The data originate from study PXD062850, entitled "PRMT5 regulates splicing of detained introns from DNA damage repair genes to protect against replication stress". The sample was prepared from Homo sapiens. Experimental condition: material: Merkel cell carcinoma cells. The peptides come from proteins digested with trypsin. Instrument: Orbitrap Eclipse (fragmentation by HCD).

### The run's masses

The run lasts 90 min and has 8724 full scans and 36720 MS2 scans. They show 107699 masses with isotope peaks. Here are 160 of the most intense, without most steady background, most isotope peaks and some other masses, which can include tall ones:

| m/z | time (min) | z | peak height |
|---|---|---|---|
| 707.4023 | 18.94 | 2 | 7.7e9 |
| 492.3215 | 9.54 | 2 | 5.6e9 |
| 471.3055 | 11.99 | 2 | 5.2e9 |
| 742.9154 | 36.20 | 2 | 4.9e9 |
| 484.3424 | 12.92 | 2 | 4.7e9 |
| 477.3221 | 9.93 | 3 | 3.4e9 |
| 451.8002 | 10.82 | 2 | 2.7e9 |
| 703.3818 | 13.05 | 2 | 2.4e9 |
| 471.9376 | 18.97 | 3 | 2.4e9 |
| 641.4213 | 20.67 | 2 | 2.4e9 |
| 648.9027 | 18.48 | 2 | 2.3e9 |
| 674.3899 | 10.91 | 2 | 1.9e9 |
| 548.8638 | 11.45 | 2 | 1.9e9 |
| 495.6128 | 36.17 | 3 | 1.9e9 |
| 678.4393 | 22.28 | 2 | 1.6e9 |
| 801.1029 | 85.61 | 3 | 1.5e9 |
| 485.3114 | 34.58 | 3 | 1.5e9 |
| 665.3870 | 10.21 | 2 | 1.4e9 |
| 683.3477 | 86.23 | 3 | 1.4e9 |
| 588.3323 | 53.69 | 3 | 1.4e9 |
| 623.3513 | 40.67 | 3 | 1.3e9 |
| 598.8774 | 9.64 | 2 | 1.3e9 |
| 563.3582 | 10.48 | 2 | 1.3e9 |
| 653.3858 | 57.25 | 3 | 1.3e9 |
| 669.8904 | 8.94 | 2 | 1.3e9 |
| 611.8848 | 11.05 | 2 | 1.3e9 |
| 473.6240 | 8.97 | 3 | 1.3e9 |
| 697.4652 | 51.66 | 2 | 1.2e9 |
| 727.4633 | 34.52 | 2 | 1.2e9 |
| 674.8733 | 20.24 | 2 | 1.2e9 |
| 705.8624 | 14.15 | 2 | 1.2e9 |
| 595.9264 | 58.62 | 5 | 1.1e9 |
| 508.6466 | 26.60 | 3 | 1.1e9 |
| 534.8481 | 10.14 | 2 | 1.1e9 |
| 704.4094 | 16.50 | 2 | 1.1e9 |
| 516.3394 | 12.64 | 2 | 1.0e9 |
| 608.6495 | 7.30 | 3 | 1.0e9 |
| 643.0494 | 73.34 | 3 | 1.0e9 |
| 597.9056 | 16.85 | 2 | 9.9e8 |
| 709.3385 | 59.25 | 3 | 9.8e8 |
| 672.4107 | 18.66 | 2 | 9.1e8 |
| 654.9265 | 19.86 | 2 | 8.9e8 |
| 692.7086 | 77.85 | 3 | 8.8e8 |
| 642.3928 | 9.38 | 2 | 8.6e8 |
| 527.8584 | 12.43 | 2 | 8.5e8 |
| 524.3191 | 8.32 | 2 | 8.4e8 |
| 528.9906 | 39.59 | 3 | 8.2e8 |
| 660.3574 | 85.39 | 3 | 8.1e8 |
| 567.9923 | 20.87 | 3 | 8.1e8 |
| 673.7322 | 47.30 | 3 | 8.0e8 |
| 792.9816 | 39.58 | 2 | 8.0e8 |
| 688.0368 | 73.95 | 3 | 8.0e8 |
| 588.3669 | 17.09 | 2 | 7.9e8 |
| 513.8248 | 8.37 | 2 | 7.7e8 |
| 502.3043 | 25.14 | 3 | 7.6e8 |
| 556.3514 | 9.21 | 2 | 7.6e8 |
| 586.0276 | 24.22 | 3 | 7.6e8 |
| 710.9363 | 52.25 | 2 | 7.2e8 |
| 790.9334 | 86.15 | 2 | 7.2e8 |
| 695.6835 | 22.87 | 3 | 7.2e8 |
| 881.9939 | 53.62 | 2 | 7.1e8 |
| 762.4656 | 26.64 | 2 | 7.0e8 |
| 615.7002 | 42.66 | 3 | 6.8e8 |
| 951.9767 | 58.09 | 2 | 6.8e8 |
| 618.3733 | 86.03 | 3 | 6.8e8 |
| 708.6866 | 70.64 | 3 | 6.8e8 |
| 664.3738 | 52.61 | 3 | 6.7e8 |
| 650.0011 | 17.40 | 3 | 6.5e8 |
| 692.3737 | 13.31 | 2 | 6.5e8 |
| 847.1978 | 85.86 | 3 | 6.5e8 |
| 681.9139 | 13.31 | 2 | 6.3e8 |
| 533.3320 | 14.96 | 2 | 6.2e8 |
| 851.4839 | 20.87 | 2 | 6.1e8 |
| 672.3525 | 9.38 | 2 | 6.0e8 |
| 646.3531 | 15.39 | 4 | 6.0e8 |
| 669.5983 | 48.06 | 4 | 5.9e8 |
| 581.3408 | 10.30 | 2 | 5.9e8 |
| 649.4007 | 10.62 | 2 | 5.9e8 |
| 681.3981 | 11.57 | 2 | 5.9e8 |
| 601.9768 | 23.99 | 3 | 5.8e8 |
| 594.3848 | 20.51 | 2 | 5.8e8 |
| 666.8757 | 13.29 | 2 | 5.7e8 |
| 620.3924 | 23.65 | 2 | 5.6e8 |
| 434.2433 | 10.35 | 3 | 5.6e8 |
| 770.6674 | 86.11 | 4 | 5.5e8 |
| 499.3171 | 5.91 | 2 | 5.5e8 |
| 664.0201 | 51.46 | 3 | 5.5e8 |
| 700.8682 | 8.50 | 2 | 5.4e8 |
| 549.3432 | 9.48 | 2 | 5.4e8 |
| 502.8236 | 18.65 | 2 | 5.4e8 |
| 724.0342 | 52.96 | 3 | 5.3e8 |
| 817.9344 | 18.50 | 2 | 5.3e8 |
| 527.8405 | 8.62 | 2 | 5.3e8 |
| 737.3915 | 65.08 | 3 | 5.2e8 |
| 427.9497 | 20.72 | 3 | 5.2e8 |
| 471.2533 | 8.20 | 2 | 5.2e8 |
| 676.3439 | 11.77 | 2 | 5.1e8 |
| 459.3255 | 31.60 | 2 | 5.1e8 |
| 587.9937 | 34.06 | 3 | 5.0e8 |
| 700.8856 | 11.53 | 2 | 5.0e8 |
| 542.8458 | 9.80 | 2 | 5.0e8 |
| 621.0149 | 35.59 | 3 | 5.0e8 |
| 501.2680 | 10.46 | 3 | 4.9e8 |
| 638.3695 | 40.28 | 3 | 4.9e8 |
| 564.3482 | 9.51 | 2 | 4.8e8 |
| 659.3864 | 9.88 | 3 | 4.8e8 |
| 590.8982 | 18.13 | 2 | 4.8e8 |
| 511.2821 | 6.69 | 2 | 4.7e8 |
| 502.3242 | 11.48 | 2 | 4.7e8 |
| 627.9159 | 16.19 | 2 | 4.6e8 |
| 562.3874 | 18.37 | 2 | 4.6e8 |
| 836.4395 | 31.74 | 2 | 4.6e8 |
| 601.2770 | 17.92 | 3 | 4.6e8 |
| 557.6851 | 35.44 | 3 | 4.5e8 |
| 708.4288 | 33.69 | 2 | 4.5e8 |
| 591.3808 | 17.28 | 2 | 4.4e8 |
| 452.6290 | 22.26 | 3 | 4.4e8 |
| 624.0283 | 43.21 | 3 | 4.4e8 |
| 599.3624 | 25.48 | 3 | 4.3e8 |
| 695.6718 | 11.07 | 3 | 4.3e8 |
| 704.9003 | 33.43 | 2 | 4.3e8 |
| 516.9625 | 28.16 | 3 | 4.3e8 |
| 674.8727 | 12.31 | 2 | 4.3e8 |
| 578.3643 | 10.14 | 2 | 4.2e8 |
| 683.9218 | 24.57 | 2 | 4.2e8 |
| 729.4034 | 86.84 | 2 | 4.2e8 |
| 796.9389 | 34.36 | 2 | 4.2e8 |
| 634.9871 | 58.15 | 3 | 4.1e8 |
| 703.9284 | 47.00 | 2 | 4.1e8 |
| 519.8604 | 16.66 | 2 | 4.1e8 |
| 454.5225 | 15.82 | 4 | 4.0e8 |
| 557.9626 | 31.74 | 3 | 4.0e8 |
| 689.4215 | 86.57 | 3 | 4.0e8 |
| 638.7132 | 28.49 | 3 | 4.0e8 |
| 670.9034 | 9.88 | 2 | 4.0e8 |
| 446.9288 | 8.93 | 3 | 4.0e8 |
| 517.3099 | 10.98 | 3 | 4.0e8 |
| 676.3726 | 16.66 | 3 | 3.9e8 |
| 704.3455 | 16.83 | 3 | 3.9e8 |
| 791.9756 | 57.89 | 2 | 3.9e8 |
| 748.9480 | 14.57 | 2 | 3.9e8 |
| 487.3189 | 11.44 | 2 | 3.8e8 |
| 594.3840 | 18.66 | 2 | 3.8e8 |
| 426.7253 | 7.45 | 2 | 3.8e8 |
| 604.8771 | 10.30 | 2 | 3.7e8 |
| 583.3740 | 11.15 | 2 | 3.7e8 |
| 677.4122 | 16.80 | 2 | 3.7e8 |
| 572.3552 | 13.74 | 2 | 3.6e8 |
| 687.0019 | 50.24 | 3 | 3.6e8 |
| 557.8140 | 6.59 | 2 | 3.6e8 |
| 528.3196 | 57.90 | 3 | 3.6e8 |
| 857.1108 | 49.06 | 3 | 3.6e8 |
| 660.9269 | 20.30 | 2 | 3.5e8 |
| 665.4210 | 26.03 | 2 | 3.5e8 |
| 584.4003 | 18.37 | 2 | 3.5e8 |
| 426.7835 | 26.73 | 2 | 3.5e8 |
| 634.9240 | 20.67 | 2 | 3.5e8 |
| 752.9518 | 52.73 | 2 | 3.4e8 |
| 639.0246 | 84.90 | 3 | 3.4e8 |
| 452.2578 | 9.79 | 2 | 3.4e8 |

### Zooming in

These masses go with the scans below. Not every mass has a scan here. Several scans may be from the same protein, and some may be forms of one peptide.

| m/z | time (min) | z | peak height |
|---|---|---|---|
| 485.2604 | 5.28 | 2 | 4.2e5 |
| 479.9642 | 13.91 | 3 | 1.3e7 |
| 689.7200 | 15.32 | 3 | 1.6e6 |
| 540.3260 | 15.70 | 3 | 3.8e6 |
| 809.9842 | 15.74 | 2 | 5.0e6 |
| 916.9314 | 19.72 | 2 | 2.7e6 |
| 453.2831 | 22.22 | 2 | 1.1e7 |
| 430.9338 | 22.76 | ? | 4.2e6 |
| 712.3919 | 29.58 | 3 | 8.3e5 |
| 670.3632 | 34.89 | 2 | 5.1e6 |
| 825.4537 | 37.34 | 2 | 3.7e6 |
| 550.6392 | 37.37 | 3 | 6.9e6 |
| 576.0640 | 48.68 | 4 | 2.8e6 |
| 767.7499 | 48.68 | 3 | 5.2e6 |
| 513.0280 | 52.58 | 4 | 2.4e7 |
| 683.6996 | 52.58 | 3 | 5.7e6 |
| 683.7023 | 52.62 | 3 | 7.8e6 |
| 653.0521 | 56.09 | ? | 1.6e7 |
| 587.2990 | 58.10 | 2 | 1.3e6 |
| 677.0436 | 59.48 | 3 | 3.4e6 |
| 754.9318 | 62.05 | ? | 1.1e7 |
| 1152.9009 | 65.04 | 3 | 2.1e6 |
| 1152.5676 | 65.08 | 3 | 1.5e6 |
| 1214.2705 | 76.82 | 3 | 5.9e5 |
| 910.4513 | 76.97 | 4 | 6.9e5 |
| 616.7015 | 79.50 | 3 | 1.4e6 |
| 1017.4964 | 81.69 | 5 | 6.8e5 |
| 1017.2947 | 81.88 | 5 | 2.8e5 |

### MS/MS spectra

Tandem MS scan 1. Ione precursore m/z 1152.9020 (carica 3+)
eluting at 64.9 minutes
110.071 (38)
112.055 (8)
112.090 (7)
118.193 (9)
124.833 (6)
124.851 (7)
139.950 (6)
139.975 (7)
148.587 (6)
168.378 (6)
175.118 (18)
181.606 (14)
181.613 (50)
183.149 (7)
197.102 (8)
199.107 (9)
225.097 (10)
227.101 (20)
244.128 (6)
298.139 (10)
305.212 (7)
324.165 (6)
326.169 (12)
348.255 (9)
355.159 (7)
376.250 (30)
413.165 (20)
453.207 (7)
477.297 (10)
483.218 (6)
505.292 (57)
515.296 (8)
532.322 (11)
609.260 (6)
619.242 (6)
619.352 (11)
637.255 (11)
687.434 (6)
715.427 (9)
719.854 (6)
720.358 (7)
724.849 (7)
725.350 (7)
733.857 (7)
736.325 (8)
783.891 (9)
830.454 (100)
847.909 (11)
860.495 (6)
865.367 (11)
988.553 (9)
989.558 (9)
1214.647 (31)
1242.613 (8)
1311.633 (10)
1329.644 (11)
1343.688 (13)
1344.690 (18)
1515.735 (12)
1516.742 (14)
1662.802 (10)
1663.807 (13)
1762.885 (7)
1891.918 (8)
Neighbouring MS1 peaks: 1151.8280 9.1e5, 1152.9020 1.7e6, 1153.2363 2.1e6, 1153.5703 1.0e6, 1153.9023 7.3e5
Fragment assignments:
y(1) +R: 175.118
y(4) +PIF: 532.322
y(5) +S: 619.352
y(7) +QL: 860.495
y(8) +Q: 988.553
y(10) +PE: 1214.647
y(11) +E: 1343.688
y(13) +GD: 1515.735
y(14) +F: 1662.802
b(1) +(+304.21)-A: 376.250
b(2) +E: 505.292
b(4) +PL: 715.427
b(5) +D: 830.454
b(9): 1242.613
b(10) +S: 1329.644
b(11)++ +H: 733.857
b(13)++ +VE: 847.909
y(4)-NH3: 515.296
b(10)-H2O: 1311.633
b(11)-H2O++: 724.849
a(1): 348.255
a(2): 477.297
a(4): 687.434
int SH-CO: 197.102
int EP-CO: 199.107
int SH: 225.097
int EP: 227.101
int PEA: 298.139
int SHV: 324.165
int PLD: 326.169
int PEQ: 355.159
int DPEA: 413.165
int SHVE: 453.207
int PEQQ: 483.218
int PEADSH: 637.255
imm. H: 110.071
intact tag: 305.212
b(11)-H2O++ iso1: 725.350
y(8) iso1: 989.558
y(11) iso1: 1344.690
y(13) iso1: 1516.742
y(14) iso1: 1663.807
Peptide call: (+304.21)-AEPLDPEADSHVEVFGDEPEQQLSPIFR at M+1, 0.99
From: Neurensin-2 (NRSN2, Q9GZP1)

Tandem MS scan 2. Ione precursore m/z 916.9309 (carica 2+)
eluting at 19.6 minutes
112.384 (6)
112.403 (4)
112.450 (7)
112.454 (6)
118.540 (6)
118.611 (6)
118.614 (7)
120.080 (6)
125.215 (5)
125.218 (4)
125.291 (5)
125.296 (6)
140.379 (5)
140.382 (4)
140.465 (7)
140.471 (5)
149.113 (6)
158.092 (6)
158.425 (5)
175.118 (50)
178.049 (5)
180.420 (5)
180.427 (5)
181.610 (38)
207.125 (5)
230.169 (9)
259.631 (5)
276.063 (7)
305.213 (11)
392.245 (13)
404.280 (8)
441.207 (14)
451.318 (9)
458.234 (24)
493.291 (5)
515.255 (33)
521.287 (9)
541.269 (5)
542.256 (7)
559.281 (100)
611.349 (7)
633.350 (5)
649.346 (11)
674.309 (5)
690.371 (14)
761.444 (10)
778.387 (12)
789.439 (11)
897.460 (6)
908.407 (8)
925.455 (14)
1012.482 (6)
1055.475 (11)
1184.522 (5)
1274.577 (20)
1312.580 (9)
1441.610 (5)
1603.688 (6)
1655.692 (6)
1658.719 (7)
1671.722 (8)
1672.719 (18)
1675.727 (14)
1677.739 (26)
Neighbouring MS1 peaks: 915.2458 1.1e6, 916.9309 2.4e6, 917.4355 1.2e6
Fragment assignments:
y(1) +R: 175.118
y(4) +PAD: 458.234
y(5) +T: 559.281
y(6) +D: 674.309
y(8) +SF: 908.407
y(9) +F: 1055.475
y(10) +E: 1184.522
y(11) +Q: 1312.580
y(12) +E: 1441.610
b(1) +(+304.21)-S: 392.245
b(2) +E: 521.287
b(3) +Q: 649.346
b(4) +E: 778.387
b(5) +F: 925.455
b(6) +S: 1012.482
b(8) +FD: 1274.577
y(1)-NH3: 158.092
y(4)-NH3: 441.207
y(5)-H2O: 541.269
y(5)-NH3: 542.256
a(2): 493.291
a(5): 897.460
imm. F: 120.080
intact tag: 305.213
Peptide call: (+304.21)-SEQEFSFDTPADR, 0.99
From: Protein SCAF11 (SCAF11, Q99590)

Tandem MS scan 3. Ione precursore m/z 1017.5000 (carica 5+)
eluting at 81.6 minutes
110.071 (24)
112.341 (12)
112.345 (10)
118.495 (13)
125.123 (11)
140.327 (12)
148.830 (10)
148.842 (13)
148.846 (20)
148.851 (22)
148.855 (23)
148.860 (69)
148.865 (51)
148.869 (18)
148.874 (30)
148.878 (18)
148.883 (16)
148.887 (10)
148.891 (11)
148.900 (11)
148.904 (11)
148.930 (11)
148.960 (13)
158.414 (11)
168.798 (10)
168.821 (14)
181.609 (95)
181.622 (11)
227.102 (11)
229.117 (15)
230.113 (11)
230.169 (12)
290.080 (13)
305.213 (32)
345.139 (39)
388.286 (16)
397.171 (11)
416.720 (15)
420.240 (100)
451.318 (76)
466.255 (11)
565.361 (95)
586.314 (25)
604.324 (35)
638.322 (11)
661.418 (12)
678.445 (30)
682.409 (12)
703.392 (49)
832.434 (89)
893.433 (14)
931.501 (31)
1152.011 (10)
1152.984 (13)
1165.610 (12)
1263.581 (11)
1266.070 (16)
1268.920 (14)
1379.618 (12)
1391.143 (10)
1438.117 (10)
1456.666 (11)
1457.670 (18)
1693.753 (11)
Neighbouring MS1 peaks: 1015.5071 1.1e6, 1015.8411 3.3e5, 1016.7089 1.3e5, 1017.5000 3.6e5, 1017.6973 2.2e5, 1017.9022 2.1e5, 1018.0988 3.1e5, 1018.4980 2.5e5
Fragment assignments:
y(1) +K(+304.21): 451.318
y(2) +N: 565.361
y(3) +L: 678.445
y(7): 1165.610
b(1) +(+304.21)-D: 420.240
b(3) +PS: 604.324
b(4) +V: 703.392
b(5) +E: 832.434
b(6) +V: 931.501
b(21)++: 1391.143
b(22)++ +M: 1456.666
b(30)+++: 1268.920
y(3)-NH3: 661.418
int PE: 227.102
int VE: 229.117
int TQ: 230.113
int C(+57.02)E: 290.080
int TQD: 345.139
imm. H: 110.071
intact tag: 305.213
Peptide call: (+304.21)-DPSVEVTQDLIDESEEERFEEMPETSHLIDLPTC(+57.02)ELNK(+304.21) at M+1, 0.90
From: Serine/threonine-protein phosphatase 4 regulatory subunit 3B (PPP4R3B, Q5MIZ7)

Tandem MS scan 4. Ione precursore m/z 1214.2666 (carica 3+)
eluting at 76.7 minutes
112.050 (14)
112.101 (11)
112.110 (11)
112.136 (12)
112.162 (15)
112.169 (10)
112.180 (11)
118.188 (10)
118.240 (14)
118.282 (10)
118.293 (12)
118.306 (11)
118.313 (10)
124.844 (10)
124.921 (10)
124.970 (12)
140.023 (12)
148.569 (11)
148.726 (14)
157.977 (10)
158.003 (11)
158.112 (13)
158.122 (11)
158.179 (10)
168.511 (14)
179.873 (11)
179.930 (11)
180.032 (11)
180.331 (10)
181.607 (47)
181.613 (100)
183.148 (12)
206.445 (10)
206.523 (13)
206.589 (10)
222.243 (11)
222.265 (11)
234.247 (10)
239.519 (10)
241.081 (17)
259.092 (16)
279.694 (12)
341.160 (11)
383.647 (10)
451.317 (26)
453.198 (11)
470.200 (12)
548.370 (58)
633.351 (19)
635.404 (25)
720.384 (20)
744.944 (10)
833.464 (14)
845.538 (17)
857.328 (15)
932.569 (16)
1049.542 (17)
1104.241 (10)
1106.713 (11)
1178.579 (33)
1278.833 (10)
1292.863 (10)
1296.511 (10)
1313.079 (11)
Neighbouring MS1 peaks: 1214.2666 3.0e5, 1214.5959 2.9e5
Fragment assignments:
y(1) +K(+304.21): 451.317
y(2) +P: 548.370
y(3) +S: 635.404
y(5) +PI: 845.538
y(6) +S: 932.569
b(3) +(+304.21)-AEQ: 633.351
b(4) +S: 720.384
b(5) +I: 833.464
b(7) +SE: 1049.542
b(8) +E: 1178.579
int PGW: 341.160
int EPGW: 470.200
Peptide call: (+304.21)-AEQSISEEPGWEEEEEELMGISPISPK(+304.21) at M+2, 0.90
From: BSD domain-containing protein 1 (BSDC1, Q9NW68)

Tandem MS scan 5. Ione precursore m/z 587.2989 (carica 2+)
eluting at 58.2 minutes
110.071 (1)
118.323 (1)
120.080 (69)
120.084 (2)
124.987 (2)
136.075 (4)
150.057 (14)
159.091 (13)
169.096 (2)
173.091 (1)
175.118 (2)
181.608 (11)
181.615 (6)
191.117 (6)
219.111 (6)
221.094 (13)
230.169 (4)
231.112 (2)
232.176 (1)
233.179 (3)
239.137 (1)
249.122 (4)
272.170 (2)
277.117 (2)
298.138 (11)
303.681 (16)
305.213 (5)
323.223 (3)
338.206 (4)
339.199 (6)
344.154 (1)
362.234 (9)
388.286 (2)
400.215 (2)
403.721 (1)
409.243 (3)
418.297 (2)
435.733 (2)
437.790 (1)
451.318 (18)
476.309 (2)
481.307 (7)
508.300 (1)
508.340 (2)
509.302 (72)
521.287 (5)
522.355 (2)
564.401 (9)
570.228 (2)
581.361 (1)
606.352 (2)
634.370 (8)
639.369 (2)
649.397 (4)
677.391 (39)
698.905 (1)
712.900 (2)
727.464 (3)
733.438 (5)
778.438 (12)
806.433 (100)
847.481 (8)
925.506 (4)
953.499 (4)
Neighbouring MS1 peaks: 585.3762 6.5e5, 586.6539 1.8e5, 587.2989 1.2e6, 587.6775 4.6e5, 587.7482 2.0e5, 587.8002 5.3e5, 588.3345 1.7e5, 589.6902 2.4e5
Fragment assignments:
y(1) +M: 150.057
y(2) +A: 221.094
b(1) +(+304.21)-G: 362.234
b(2) +F: 509.302
b(3) +P: 606.352
b(4) +A: 677.391
b(5) +E: 806.433
b(6) +F: 953.499
a(2): 481.307
a(4): 649.397
a(5): 778.438
a(6): 925.506
int PA: 169.096
int FA-CO: 191.117
int FA: 219.111
int EF-CO: 249.122
int EF: 277.117
int PAE: 298.138
imm. F: 120.080
intact tag: 305.213
Peptide call: (+304.21)-GFPAEFAM, 0.99
From: Casein kinase I isoform alpha (CSNK1A1, P48729) (or a close relative)

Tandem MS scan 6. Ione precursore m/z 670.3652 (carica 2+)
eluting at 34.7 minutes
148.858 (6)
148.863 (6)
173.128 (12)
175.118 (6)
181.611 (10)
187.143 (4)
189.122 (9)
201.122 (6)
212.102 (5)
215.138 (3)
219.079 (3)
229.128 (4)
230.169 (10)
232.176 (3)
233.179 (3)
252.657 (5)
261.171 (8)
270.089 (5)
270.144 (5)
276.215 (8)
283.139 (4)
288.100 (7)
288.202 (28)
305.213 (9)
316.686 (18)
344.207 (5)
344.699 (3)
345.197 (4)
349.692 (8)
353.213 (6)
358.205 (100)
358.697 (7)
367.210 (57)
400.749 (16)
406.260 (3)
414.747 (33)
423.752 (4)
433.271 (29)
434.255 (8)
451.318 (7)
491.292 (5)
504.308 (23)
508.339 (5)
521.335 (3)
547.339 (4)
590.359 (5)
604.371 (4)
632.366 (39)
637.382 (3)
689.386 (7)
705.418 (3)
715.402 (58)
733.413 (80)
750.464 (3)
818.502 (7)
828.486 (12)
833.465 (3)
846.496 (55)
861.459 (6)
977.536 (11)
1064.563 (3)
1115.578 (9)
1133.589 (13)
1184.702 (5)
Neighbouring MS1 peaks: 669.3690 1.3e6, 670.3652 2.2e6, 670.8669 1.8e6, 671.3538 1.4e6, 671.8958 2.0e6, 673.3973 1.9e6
Fragment assignments:
y(2) +LG: 189.122
b(1) +(+304.21)-Q: 433.271
b(2) +A: 504.308
b(3) +Q: 632.366
b(4) +T: 733.413
b(5) +L: 846.496
b(6) +M: 977.536
b(7) +S: 1064.563
b(4)-H2O: 715.402
b(5)-H2O: 828.486
b(8)-H2O: 1133.589
a(3): 604.371
a(4): 705.418
a(5): 818.502
intact tag: 305.213
Peptide call: (+304.21)-QAQTLMSSLG, 0.99
From: COMM domain-containing protein 4 (COMMD4, Q9H0A8)

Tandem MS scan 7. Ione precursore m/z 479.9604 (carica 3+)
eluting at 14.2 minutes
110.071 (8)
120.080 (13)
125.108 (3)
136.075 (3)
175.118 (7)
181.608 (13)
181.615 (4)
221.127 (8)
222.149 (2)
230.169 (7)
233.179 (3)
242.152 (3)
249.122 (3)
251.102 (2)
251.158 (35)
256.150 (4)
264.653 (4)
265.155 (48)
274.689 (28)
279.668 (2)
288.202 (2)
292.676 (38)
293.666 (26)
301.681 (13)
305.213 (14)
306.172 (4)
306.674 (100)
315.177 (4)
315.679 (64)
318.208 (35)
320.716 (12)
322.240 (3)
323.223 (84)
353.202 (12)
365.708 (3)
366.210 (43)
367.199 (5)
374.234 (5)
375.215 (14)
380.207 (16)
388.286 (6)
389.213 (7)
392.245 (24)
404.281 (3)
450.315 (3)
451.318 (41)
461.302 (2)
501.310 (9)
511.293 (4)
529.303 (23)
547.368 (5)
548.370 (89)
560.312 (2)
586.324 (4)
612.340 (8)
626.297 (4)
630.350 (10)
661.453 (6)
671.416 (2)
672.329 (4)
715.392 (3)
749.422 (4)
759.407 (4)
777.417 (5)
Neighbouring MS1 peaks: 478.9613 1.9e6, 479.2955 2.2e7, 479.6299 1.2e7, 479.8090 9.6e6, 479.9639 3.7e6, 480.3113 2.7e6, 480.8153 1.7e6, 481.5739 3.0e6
Fragment assignments:
y(1) +K(+304.21): 451.318
y(2) +P: 548.370
y(2)++: 274.689
y(3) +L: 661.453
b(1) +(+304.21)-S: 392.245
b(2) +H: 529.303
b(2)++: 265.155
b(3) +T: 630.350
b(3)++: 315.679
b(4) +F: 777.417
b(4)++: 389.213
b(2)-H2O: 511.293
b(2)-H2O++: 256.150
b(3)-H2O: 612.340
b(3)-H2O++: 306.674
b(4)-H2O: 759.407
b(4)-H2O++: 380.207
a(2): 501.310
a(4): 749.422
int TF-CO: 221.127
int TF: 249.122
imm. H: 110.071
imm. F: 120.080
intact tag: 305.213
Peptide call: (+304.21)-SHTFLPK(+304.21), 0.99
From: 2',3'-cyclic-nucleotide 3'-phosphodiesterase (CNP, P09543)

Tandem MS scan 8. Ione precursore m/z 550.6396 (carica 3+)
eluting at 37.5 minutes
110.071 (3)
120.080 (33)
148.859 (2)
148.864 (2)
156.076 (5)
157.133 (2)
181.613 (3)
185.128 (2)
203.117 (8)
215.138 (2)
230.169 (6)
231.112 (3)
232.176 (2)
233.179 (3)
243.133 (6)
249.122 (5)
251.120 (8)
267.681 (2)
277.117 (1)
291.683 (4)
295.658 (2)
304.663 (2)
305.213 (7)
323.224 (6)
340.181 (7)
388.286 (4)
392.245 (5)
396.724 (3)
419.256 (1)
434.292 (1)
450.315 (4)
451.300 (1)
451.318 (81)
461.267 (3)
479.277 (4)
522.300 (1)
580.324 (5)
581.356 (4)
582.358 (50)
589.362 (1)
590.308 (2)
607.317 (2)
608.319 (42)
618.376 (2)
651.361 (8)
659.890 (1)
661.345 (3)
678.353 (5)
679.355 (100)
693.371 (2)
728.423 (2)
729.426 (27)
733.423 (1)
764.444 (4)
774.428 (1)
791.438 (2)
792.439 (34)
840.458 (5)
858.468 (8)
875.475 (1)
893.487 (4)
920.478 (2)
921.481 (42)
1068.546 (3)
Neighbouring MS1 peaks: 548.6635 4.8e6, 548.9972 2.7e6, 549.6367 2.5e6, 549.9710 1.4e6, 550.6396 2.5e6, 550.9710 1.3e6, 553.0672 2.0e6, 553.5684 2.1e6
Fragment assignments:
y(1) +K(+304.21): 451.318
y(2) +M: 582.358
y(2)++: 291.683
y(3) +F: 729.426
y(4) +E: 858.468
b(1) +(+304.21)-S: 392.245
b(2) +S: 479.277
b(3) +E: 608.319
b(4) +A: 679.355
b(5) +L: 792.439
b(6) +E: 921.481
b(7) +F: 1068.546
y(1)-NH3: 434.292
y(4)-H2O: 840.458
b(2)-H2O: 461.267
b(3)-H2O: 590.308
b(4)-H2O: 661.345
b(5)-H2O: 774.428
a(3): 580.324
a(4): 651.361
a(5): 764.444
a(6): 893.487
int AL-CO: 157.133
int AL: 185.128
int LE-CO: 215.138
int LE: 243.133
int EF-CO: 249.122
int EF: 277.117
imm. F: 120.080
intact tag: 305.213
Peptide call: (+304.21)-SSEALEFMK(+304.21), 0.99
From: BSD domain-containing protein 1 (BSDC1, Q9NW68)

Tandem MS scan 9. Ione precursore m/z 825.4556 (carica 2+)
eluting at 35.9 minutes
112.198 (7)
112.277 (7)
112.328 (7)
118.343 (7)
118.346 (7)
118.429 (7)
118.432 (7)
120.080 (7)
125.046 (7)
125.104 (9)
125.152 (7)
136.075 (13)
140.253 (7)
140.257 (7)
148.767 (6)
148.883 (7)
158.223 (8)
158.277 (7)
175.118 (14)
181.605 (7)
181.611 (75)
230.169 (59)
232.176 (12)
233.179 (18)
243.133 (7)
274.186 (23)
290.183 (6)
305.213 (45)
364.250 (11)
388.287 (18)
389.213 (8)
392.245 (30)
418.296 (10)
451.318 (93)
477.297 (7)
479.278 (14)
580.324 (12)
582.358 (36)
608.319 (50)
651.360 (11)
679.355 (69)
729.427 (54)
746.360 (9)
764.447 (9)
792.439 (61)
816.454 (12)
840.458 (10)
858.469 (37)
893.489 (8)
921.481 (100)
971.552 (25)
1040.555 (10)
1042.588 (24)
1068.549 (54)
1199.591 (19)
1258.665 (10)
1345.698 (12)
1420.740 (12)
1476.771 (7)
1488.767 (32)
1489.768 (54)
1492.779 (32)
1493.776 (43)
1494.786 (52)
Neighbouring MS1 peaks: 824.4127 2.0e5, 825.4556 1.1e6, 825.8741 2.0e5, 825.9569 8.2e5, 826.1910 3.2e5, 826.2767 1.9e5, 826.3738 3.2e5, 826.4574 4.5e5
The same neutral mass as scan 8, at another charge, but 2 min earlier. Shared peaks include that scan's b(4), b(5), b(6), b(7), y(1), y(2), y(3) and y(4).
Fragment assignments:
y(1) +K(+304.21): 451.318
y(2) +M: 582.358
y(3) +F: 729.427
y(4) +E: 858.469
y(5) +L: 971.552
y(6) +A: 1042.588
y(8) +SE: 1258.665
b(1) +(+304.21)-S: 392.245
b(2) +S: 479.278
b(3) +E: 608.319
b(4) +A: 679.355
b(5) +L: 792.439
b(6) +E: 921.481
b(7) +F: 1068.549
b(8) +M: 1199.591
y(4)-H2O: 840.458
a(1): 364.250
a(3): 580.324
a(4): 651.360
a(5): 764.447
a(6): 893.489
a(7): 1040.555
p-H2O++: 816.454
int LE: 243.133
imm. F: 120.080
intact tag: 305.213
Peptide call: (+304.21)-SSEALEFMK(+304.21), 0.99
From: BSD domain-containing protein 1 (BSDC1, Q9NW68)

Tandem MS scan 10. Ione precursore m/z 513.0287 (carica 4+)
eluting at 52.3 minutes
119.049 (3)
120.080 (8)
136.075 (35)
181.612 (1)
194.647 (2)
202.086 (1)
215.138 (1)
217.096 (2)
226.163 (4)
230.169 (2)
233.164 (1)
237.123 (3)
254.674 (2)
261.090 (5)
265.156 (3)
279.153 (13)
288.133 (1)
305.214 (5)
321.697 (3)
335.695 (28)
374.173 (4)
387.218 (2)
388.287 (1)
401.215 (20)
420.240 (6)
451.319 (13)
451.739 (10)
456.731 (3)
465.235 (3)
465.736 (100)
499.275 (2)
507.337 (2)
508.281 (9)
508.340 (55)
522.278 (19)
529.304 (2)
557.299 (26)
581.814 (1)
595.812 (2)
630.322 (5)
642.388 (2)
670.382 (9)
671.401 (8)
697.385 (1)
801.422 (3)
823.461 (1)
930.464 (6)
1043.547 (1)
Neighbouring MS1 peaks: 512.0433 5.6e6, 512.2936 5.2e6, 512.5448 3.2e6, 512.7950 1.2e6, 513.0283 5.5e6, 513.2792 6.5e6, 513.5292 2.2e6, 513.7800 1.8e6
Fragment assignments:
y(1) +K(+304.21): 451.319
y(1)++: 226.163
y(2) +G: 508.340
y(2)++: 254.674
y(3) +Y: 671.401
b(1) +(+304.21)-D: 420.240
b(2) +H: 557.299
b(2)++: 279.153
b(3) +I: 670.382
b(3)++: 335.695
b(4) +M: 801.422
b(4)++: 401.215
b(5) +E: 930.464
b(5)++: 465.736
b(6) +I: 1043.547
b(6)++: 522.278
b(7)++ +F: 595.812
b(5)-H2O++: 456.731
b(8)-H2O++: 630.322
a(2): 529.304
a(3): 642.388
int ME: 261.090
int IME: 374.173
imm. F: 120.080
imm. Y: 136.075
intact tag: 305.214
Peptide call: (+304.21)-DHIMEIFSTYGK(+304.21), 0.99
From: RNA-binding protein with serine-rich domain 1 (RNPS1, Q15287)

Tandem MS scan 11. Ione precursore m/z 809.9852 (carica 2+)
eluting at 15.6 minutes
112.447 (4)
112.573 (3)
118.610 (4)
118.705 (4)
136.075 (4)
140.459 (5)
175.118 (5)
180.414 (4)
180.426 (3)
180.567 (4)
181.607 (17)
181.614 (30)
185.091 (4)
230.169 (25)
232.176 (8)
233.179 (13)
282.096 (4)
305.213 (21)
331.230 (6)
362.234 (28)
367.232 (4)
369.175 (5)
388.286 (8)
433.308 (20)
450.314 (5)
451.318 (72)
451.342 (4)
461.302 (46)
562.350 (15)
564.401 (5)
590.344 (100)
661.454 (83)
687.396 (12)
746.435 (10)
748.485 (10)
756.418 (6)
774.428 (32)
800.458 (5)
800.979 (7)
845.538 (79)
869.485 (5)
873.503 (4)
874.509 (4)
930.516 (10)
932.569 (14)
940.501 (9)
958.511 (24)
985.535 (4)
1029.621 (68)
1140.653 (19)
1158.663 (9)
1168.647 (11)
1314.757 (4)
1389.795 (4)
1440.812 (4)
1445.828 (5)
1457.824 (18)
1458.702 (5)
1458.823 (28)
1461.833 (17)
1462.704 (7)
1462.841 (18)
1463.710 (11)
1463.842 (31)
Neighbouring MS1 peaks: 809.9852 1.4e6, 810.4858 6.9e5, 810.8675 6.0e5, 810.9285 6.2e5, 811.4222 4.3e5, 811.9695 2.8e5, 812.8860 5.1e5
Fragment assignments:
y(1) +K(+304.21): 451.318
y(2) +I: 564.401
y(3) +P: 661.454
y(4) +S: 748.485
y(5) +P: 845.538
y(6) +S: 932.569
y(7) +P: 1029.621
y(8) +E: 1158.663
b(1) +(+304.21)-G: 362.234
b(2) +V: 461.302
b(3) +E: 590.344
b(4) +P: 687.396
b(5) +S: 774.428
b(7) +PS: 958.511
b(9) +PI: 1168.647
y(8)-H2O: 1140.653
b(5)-H2O: 756.418
b(7)-H2O: 940.501
a(2): 433.308
a(3): 562.350
a(5): 746.435
a(7): 930.516
p-H2O++: 800.979
int PS: 185.091
int PSPS: 369.175
intact tag: 305.213
Peptide call: (+304.21)-GVEPSPSPIK(+304.21), 0.99
From: Ubiquitin recognition factor in ER-associated degradation protein 1 (UFD1, Q92890)

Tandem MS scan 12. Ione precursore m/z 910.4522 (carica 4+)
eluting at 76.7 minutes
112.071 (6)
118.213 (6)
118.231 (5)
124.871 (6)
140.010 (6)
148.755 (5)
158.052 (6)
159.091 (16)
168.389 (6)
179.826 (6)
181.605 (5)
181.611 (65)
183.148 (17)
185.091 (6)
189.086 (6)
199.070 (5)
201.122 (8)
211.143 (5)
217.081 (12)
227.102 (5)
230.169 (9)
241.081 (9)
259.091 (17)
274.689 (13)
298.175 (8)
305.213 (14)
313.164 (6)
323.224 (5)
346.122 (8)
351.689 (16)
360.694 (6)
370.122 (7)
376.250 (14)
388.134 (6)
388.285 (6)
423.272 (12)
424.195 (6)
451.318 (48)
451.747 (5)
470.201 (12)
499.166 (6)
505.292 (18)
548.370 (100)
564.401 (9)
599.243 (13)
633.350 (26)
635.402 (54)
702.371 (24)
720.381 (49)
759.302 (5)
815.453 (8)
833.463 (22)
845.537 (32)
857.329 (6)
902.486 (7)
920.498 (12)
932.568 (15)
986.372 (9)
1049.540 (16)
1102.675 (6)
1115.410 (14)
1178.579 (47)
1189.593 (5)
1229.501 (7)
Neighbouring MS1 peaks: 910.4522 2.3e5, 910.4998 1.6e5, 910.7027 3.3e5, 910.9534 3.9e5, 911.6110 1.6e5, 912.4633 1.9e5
Fragment assignments:
y(1) +K(+304.21): 451.318
y(2) +P: 548.370
y(2)++: 274.689
y(3) +S: 635.402
y(5) +PI: 845.537
y(5)++: 423.272
y(6) +S: 932.568
y(8) +GI: 1102.675
b(1) +(+304.21)-A: 376.250
b(2) +E: 505.292
b(3) +Q: 633.350
b(4) +S: 720.381
b(5) +I: 833.463
b(6) +S: 920.498
b(7) +E: 1049.540
b(8) +E: 1178.579
b(4)-H2O: 702.371
b(5)-H2O: 815.453
b(6)-H2O: 902.486
int PI-CO: 183.148
int SP: 185.091
int SE-CO: 189.086
int SE-H2O: 199.070
int SI: 201.122
int PI: 211.143
int SE: 217.081
int EP: 227.102
int EE-H2O: 241.081
int EE: 259.091
int ISP: 298.175
int SEE: 346.122
int EEE-H2O: 370.122
int EEE: 388.134
int EPGW: 470.201
int PGWEE: 599.243
imm. W: 159.091
intact tag: 305.213
Peptide call: (+304.21)-AEQSISEEPGWEEEEEELMGISPISPK(+304.21), 0.99
From: BSD domain-containing protein 1 (BSDC1, Q9NW68)

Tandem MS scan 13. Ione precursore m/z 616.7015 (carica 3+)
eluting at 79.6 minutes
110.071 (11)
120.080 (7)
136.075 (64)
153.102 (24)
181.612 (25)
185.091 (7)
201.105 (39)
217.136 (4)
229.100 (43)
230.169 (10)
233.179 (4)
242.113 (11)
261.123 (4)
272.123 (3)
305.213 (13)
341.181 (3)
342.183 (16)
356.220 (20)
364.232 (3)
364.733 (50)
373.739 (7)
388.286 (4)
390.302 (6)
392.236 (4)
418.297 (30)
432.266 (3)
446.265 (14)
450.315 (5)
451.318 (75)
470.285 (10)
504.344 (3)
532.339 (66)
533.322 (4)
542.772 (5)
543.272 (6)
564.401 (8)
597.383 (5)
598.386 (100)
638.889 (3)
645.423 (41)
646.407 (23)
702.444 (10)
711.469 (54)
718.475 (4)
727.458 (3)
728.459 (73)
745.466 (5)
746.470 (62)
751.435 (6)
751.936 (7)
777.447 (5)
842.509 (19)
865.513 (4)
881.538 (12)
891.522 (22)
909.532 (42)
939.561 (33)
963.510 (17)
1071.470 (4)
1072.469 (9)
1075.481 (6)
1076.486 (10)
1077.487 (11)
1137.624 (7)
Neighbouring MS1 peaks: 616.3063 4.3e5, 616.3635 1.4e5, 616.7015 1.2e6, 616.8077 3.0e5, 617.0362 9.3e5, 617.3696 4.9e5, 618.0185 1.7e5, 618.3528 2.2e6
Fragment assignments:
y(1) +K(+304.21): 451.318
y(2) +F: 598.386
y(3) +L: 711.469
y(4) +M: 842.509
y(5) +P: 939.561
y(5)++: 470.285
b(1) +(+304.21)-L: 418.297
b(2) +N: 532.339
b(3) +I: 645.423
b(4) +T: 746.470
b(5) +Y: 909.532
b(7) +PM: 1137.624
b(4)-H2O: 728.459
b(5)-H2O: 891.522
a(1): 390.302
a(2): 504.344
a(4): 718.475
a(5): 881.538
int PM-CO: 201.105
int PM: 229.100
int YP: 261.123
int PML: 342.183
imm. F: 120.080
imm. Y: 136.075
intact tag: 305.213
Peptide call: (+304.21)-LNITYPMLFK(+304.21), 0.99
From: Ubiquitin recognition factor in ER-associated degradation protein 1 (UFD1, Q92890)

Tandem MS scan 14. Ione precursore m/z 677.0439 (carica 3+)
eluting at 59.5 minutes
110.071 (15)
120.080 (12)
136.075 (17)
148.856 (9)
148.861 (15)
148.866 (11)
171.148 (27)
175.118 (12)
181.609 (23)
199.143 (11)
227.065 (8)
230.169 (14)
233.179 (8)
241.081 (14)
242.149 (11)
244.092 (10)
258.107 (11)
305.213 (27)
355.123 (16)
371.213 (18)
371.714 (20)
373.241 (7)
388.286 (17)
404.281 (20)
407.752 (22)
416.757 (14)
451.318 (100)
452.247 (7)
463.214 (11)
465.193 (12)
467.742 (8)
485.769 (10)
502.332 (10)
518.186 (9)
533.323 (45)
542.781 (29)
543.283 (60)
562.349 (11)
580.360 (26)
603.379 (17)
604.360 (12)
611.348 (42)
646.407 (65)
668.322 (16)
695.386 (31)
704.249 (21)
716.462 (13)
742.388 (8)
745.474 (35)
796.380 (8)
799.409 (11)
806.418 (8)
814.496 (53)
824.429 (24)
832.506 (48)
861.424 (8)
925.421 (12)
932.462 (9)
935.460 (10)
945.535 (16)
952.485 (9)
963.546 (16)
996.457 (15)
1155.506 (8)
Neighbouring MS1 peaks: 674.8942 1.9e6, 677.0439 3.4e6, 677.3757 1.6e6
Fragment assignments:
y(1) +K(+304.21): 451.318
y(2) +E: 580.360
y(3) +D: 695.386
y(4) +E: 824.429
y(5) +Q: 952.485
b(1) +(+304.21)-V: 404.281
b(2) +E: 533.323
b(3) +I: 646.407
b(4) +V: 745.474
b(5) +S: 832.506
b(6) +M: 963.546
y(2)-H2O: 562.349
y(4)-H2O: 806.418
y(5)-NH3: 935.460
y(5)-H2O++: 467.742
b(5)-H2O: 814.496
b(6)-H2O: 945.535
int LQ: 242.149
int QE: 258.107
intact tag: 305.213
Peptide call: (+304.21)-VEIVSMLQEDEK(+304.21) at M+1, 0.99
From: Serine/threonine-protein phosphatase 4 regulatory subunit 3B (PPP4R3B, Q5MIZ7)

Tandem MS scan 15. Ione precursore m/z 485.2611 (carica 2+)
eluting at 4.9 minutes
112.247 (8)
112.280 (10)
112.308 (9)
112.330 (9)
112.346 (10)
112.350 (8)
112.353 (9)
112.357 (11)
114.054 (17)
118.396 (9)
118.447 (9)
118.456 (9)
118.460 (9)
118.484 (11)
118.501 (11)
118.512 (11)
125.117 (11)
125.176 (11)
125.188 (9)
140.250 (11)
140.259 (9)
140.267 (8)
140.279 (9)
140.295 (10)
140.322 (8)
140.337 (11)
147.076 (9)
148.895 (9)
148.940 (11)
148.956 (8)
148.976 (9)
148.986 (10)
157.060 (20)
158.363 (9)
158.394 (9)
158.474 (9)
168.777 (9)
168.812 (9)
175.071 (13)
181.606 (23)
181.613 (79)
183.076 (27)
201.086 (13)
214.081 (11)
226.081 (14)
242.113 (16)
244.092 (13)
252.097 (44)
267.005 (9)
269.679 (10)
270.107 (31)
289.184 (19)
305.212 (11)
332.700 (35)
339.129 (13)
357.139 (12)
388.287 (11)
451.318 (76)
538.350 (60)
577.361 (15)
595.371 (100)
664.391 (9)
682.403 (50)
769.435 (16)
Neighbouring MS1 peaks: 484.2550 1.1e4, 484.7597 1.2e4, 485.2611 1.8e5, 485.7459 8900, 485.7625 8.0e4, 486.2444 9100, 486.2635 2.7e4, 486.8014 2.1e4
Fragment assignments:
y(1) +K(+304.21): 451.318
y(2) +S: 538.350
y(3) +G: 595.371
y(4) +S: 682.403
y(5) +S: 769.435
b(1) +(+42.01)-A: 114.054
b(2) +S: 201.086
y(3)-H2O: 577.361
y(4)-H2O: 664.391
y(4)-H2O++: 332.700
b(2)-H2O: 183.076
b(3)-H2O: 270.107
b(4)-H2O: 357.139
int SS-CO: 147.076
int SS-H2O: 157.060
int SS: 175.071
intact tag: 305.212
Peptide call: (+42.01)-ASSSGSK(+304.21), 0.99
From: Casein kinase I isoform alpha (CSNK1A1, P48729)

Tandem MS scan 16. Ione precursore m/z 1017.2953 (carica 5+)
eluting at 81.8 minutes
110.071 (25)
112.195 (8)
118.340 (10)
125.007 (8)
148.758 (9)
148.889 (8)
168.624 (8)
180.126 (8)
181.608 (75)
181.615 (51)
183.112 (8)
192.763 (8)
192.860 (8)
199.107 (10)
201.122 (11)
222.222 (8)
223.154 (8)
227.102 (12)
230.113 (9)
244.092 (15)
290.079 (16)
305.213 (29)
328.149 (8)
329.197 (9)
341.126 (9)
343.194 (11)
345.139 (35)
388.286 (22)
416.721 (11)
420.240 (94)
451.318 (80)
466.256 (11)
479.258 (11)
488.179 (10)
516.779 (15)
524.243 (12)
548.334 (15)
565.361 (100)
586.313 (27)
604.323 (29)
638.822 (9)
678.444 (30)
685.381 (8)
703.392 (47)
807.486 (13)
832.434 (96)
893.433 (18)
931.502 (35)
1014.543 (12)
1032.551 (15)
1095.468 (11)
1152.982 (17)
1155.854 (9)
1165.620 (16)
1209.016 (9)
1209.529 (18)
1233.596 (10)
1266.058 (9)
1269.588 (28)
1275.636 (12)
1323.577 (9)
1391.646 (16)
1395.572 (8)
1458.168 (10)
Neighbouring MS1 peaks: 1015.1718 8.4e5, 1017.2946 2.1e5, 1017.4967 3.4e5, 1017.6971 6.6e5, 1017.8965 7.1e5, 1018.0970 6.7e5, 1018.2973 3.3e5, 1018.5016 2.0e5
Fragment assignments:
y(1) +K(+304.21): 451.318
y(2) +N: 565.361
y(3) +L: 678.444
y(4) +E: 807.486
y(7) +PTC(+57.02): 1165.620
b(1) +(+304.21)-D: 420.240
b(3) +PS: 604.323
b(4) +V: 703.392
b(5) +E: 832.434
b(6) +V: 931.502
b(7) +T: 1032.551
b(9) +QD: 1275.636
y(2)-NH3: 548.334
b(4)-H2O: 685.381
b(7)-H2O: 1014.543
int VT-H2O: 183.112
int PT: 199.107
int VT: 201.122
int PE: 227.102
int TQ: 230.113
int QD: 244.092
int C(+57.02)E: 290.079
int PET: 328.149
int TQD: 345.139
int HLID: 479.258
int PTC(+57.02)E: 488.179
imm. H: 110.071
intact tag: 305.213
Peptide call: (+304.21)-DPSVEVTQDLIDESEEERFEEMPETSHLIDLPTC(+57.02)ELNK(+304.21), 0.90
From: Serine/threonine-protein phosphatase 4 regulatory subunit 3B (PPP4R3B, Q5MIZ7)

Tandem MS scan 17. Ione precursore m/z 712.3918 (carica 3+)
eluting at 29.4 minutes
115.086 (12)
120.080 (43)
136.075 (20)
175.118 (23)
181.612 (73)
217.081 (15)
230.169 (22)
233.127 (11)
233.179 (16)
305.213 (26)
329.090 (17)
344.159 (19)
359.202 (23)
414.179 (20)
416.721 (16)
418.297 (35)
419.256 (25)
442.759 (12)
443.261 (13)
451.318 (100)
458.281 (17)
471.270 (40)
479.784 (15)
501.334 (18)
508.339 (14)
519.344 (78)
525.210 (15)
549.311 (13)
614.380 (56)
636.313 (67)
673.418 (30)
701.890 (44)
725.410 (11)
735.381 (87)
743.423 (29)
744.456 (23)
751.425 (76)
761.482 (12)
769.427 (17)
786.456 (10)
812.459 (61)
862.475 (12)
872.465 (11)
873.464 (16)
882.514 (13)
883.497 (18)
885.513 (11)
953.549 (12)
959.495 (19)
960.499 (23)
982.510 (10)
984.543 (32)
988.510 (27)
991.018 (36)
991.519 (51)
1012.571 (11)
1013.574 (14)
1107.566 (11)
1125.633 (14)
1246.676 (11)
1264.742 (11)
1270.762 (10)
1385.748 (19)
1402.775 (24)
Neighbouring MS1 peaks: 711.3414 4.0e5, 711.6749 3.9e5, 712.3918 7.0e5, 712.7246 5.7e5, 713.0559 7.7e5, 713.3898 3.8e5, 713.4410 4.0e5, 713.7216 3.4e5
Fragment assignments:
y(1) +K(+304.21): 451.318
y(2) +Y: 614.380
y(3) +E: 743.423
y(4) +E: 872.465
y(5) +S: 959.495
b(1) +(+304.21)-I: 418.297
b(2) +T: 519.344
b(4) +PG: 673.418
b(5) +A: 744.456
y(3)-H2O: 725.410
b(2)-H2O: 501.334
imm. F: 120.080
imm. Y: 136.075
intact tag: 305.213
y(4) iso1: 873.464
y(5) iso1: 960.499
Peptide call: (+304.21)-ITPGARGAFSEEYK(+304.21) at M+1, 0.90
From: 2',3'-cyclic-nucleotide 3'-phosphodiesterase (CNP, P09543)

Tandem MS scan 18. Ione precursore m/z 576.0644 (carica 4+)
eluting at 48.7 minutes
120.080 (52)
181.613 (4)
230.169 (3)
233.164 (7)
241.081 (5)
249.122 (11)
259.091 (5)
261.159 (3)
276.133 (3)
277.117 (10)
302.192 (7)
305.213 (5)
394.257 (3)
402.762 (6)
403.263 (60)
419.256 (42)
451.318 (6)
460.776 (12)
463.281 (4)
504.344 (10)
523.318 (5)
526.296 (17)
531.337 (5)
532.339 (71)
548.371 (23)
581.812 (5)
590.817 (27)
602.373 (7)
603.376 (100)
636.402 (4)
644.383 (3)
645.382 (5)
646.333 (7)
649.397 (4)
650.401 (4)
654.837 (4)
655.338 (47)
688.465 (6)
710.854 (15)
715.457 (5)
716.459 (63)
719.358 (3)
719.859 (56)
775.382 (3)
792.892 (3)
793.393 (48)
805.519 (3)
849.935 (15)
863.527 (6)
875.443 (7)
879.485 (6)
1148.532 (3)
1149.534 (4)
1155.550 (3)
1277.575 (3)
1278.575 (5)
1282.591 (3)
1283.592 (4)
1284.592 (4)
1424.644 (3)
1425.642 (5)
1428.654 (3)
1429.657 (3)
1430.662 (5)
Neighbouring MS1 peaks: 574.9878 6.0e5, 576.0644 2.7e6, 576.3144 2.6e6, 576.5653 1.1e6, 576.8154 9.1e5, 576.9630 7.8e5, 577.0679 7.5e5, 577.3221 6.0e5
Fragment assignments:
y(1) +K(+304.21): 451.318
y(2) +P: 548.371
y(4) +TR: 805.519
y(4)++: 403.263
y(5)++ +D: 460.776
y(6)++ +M: 526.296
y(7)++ +E: 590.817
y(8)++ +E: 655.338
y(9)++ +E: 719.859
y(10)++ +F: 793.393
y(11)++ +L: 849.935
b(1) +(+304.21)-N: 419.256
b(2) +L: 532.339
b(3) +A: 603.376
b(4) +L: 716.459
b(5) +F: 863.527
y(4)-H2O++: 394.257
y(7)-H2O++: 581.812
y(8)-H2O++: 646.333
y(9)-H2O++: 710.854
a(2): 504.344
a(4): 688.465
int LF-CO: 233.164
int EE-H2O: 241.081
int FE-CO: 249.122
int EE: 259.091
int LF: 261.159
int FE: 277.117
imm. F: 120.080
intact tag: 305.213
Peptide call: (+304.21)-NLALFEEEMDTRPK(+304.21), 0.99
From: Solute carrier family 12 member 6 (SLC12A6, Q9UHW9)

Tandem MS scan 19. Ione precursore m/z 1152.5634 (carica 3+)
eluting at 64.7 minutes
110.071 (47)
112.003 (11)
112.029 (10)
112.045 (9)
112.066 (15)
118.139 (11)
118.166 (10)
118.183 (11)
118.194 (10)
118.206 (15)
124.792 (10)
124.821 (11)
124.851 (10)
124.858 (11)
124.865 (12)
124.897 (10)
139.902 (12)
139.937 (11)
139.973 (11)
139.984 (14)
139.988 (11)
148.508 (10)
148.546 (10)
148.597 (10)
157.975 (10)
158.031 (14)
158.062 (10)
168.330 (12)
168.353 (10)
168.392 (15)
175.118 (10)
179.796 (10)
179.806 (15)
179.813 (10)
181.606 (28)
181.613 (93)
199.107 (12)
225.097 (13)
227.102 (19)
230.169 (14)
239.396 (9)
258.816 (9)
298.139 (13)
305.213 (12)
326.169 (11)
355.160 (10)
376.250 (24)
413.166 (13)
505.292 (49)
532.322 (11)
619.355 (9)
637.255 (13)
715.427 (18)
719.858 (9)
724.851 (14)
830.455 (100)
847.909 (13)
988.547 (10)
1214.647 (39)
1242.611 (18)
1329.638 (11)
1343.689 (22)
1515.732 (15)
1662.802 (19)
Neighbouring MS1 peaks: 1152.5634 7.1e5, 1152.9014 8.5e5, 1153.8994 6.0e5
Fragment assignments:
y(1) +R: 175.118
y(4) +PIF: 532.322
y(5) +S: 619.355
y(8) +QQL: 988.547
y(10) +PE: 1214.647
y(11) +E: 1343.689
y(13) +GD: 1515.732
y(14) +F: 1662.802
b(1) +(+304.21)-A: 376.250
b(2) +E: 505.292
b(4) +PL: 715.427
b(5) +D: 830.455
b(9): 1242.611
b(10) +S: 1329.638
b(13)++ +HVE: 847.909
b(11)-H2O++: 724.851
int EP-CO: 199.107
int SH: 225.097
int EP: 227.102
int PEA: 298.139
int PLD: 326.169
int PEQ: 355.160
int DPEA: 413.166
int PEADSH: 637.255
imm. H: 110.071
intact tag: 305.213
Peptide call: (+304.21)-AEPLDPEADSHVEVFGDEPEQQLSPIFR, 0.99
From: Neurensin-2 (NRSN2, Q9GZP1)

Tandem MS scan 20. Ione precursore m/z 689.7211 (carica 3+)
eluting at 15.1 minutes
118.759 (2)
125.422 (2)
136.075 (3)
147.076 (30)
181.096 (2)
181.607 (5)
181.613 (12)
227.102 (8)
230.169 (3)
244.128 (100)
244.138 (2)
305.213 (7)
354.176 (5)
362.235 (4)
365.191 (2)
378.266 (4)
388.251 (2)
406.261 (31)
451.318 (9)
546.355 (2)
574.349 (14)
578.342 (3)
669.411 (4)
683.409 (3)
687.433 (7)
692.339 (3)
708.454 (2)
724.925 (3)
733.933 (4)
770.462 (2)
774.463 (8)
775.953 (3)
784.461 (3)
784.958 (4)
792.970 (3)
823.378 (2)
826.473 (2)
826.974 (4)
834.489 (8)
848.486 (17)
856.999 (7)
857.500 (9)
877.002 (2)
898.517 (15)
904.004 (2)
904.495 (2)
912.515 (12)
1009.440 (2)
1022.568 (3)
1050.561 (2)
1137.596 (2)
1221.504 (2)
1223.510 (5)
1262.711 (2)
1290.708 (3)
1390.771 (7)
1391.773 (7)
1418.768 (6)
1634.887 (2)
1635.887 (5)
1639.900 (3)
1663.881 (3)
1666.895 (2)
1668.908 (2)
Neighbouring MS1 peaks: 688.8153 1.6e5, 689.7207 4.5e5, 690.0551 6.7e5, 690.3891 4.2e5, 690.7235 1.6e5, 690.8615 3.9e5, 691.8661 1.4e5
Fragment assignments:
y(1) +Q: 147.076
y(2) +P: 244.128
b(1) +(+304.21)-T: 406.261
b(3) +PA: 574.349
b(4) +L: 687.433
b(5) +S: 774.463
b(8)++ +PQR: 578.342
b(10)++ +PL: 683.409
b(11)++ +T: 733.933
b(12)++ +T: 784.461
b(13)++ +Q: 848.486
b(14)++ +Q: 912.515
y(2)-NH3: 227.102
y(3)-H2O: 354.176
y(9)-H2O: 1050.561
b(11)-H2O++: 724.925
b(14)-NH3++: 904.004
a(1): 378.266
a(3): 546.355
intact tag: 305.213
b(12)++ iso1: 784.958
Peptide call: (+304.21)-TPALSPQRPLTTQQPQ, 0.99
From: Synapsin-2 (SYN2, Q92777)

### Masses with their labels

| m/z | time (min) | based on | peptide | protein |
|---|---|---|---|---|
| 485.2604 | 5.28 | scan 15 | (+42.01)-ASSSGSK(+304.21) | CSNK1A1 |
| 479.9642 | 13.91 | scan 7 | (+304.21)-SHTFLPK(+304.21) | CNP |
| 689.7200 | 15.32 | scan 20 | (+304.21)-TPALSPQRPLTTQQPQ | SYN2 |
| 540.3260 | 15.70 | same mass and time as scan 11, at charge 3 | (+304.21)-GVEPSPSPIK(+304.21) | UFD1 |
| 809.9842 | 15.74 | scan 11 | (+304.21)-GVEPSPSPIK(+304.21) | UFD1 |
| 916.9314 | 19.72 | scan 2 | (+304.21)-SEQEFSFDTPADR | SCAF11 |
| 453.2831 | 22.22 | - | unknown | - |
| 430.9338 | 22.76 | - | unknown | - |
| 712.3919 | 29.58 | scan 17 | (+304.21)-ITPGARGAFSEEYK(+304.21) at M+1 | CNP |
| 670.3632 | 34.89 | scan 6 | (+304.21)-QAQTLMSSLG | COMMD4 |
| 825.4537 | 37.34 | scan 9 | (+304.21)-SSEALEFMK(+304.21) | BSDC1 |
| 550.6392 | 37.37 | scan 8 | (+304.21)-SSEALEFMK(+304.21) | BSDC1 |
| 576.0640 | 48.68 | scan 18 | (+304.21)-NLALFEEEMDTRPK(+304.21) | SLC12A6 |
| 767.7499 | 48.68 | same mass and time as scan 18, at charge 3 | (+304.21)-NLALFEEEMDTRPK(+304.21) | SLC12A6 |
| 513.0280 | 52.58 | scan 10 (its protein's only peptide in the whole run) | (+304.21)-DHIMEIFSTYGK(+304.21) | RNPS1 (rests on one peptide) |
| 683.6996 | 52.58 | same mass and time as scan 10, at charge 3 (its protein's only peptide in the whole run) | (+304.21)-DHIMEIFSTYGK(+304.21) | RNPS1 (rests on one peptide) |
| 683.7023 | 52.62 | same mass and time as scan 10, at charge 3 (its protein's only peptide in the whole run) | (+304.21)-DHIMEIFSTYGK(+304.21) | RNPS1 (rests on one peptide) |
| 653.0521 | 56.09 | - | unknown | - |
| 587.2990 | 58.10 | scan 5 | (+304.21)-GFPAEFAM | CSNK1A1 (or a close relative) |
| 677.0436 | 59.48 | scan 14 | (+304.21)-VEIVSMLQEDEK(+304.21) at M+1 | PPP4R3B |
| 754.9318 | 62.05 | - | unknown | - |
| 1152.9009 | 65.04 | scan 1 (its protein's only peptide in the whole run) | (+304.21)-AEPLDPEADSHVEVFGDEPEQQLSPIFR at M+1 | NRSN2 (rests on one peptide) |
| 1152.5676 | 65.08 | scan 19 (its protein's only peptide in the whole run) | (+304.21)-AEPLDPEADSHVEVFGDEPEQQLSPIFR | NRSN2 (rests on one peptide) |
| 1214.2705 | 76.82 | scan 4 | (+304.21)-AEQSISEEPGWEEEEEELMGISPISPK(+304.21) at M+2 | BSDC1 |
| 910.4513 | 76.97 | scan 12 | (+304.21)-AEQSISEEPGWEEEEEELMGISPISPK(+304.21) | BSDC1 |
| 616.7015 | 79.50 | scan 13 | (+304.21)-LNITYPMLFK(+304.21) | UFD1 |
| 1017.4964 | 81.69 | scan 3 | (+304.21)-DPSVEVTQDLIDESEEERFEEMPETSHLIDLPTC(+57.02)ELNK(+304.21) at M+1 | PPP4R3B |
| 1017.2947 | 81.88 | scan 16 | (+304.21)-DPSVEVTQDLIDESEEERFEEMPETSHLIDLPTC(+57.02)ELNK(+304.21) | PPP4R3B |

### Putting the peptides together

- Scans 3, 14 and 16: 2 peptides of Serine/threonine-protein phosphatase 4 regulatory subunit 3B (PPP4R3B, Q5MIZ7). These scans cover residues 104-141 and 300-311 of its 849 residues.
- Scans 4, 8, 9 and 12: 2 peptides of BSD domain-containing protein 1 (BSDC1, Q9NW68). These scans cover residues 25-33 and 211-237 of its 430 residues.
- Scans 5 and 15: 2 peptides of Casein kinase I isoform alpha (CSNK1A1, P48729). These scans cover residues 2-8 and 251-258 of its 337 residues. 1 of the peptides could also come from a close relative.
- Scans 7 and 17: 2 peptides of 2',3'-cyclic-nucleotide 3'-phosphodiesterase (CNP, P09543). These scans cover residues 9-15 and 88-101 of its 421 residues.
- Scans 11 and 13: 2 peptides of Ubiquitin recognition factor in ER-associated degradation protein 1 (UFD1, Q92890). These scans cover residues 59-68 and 241-250 of its 307 residues.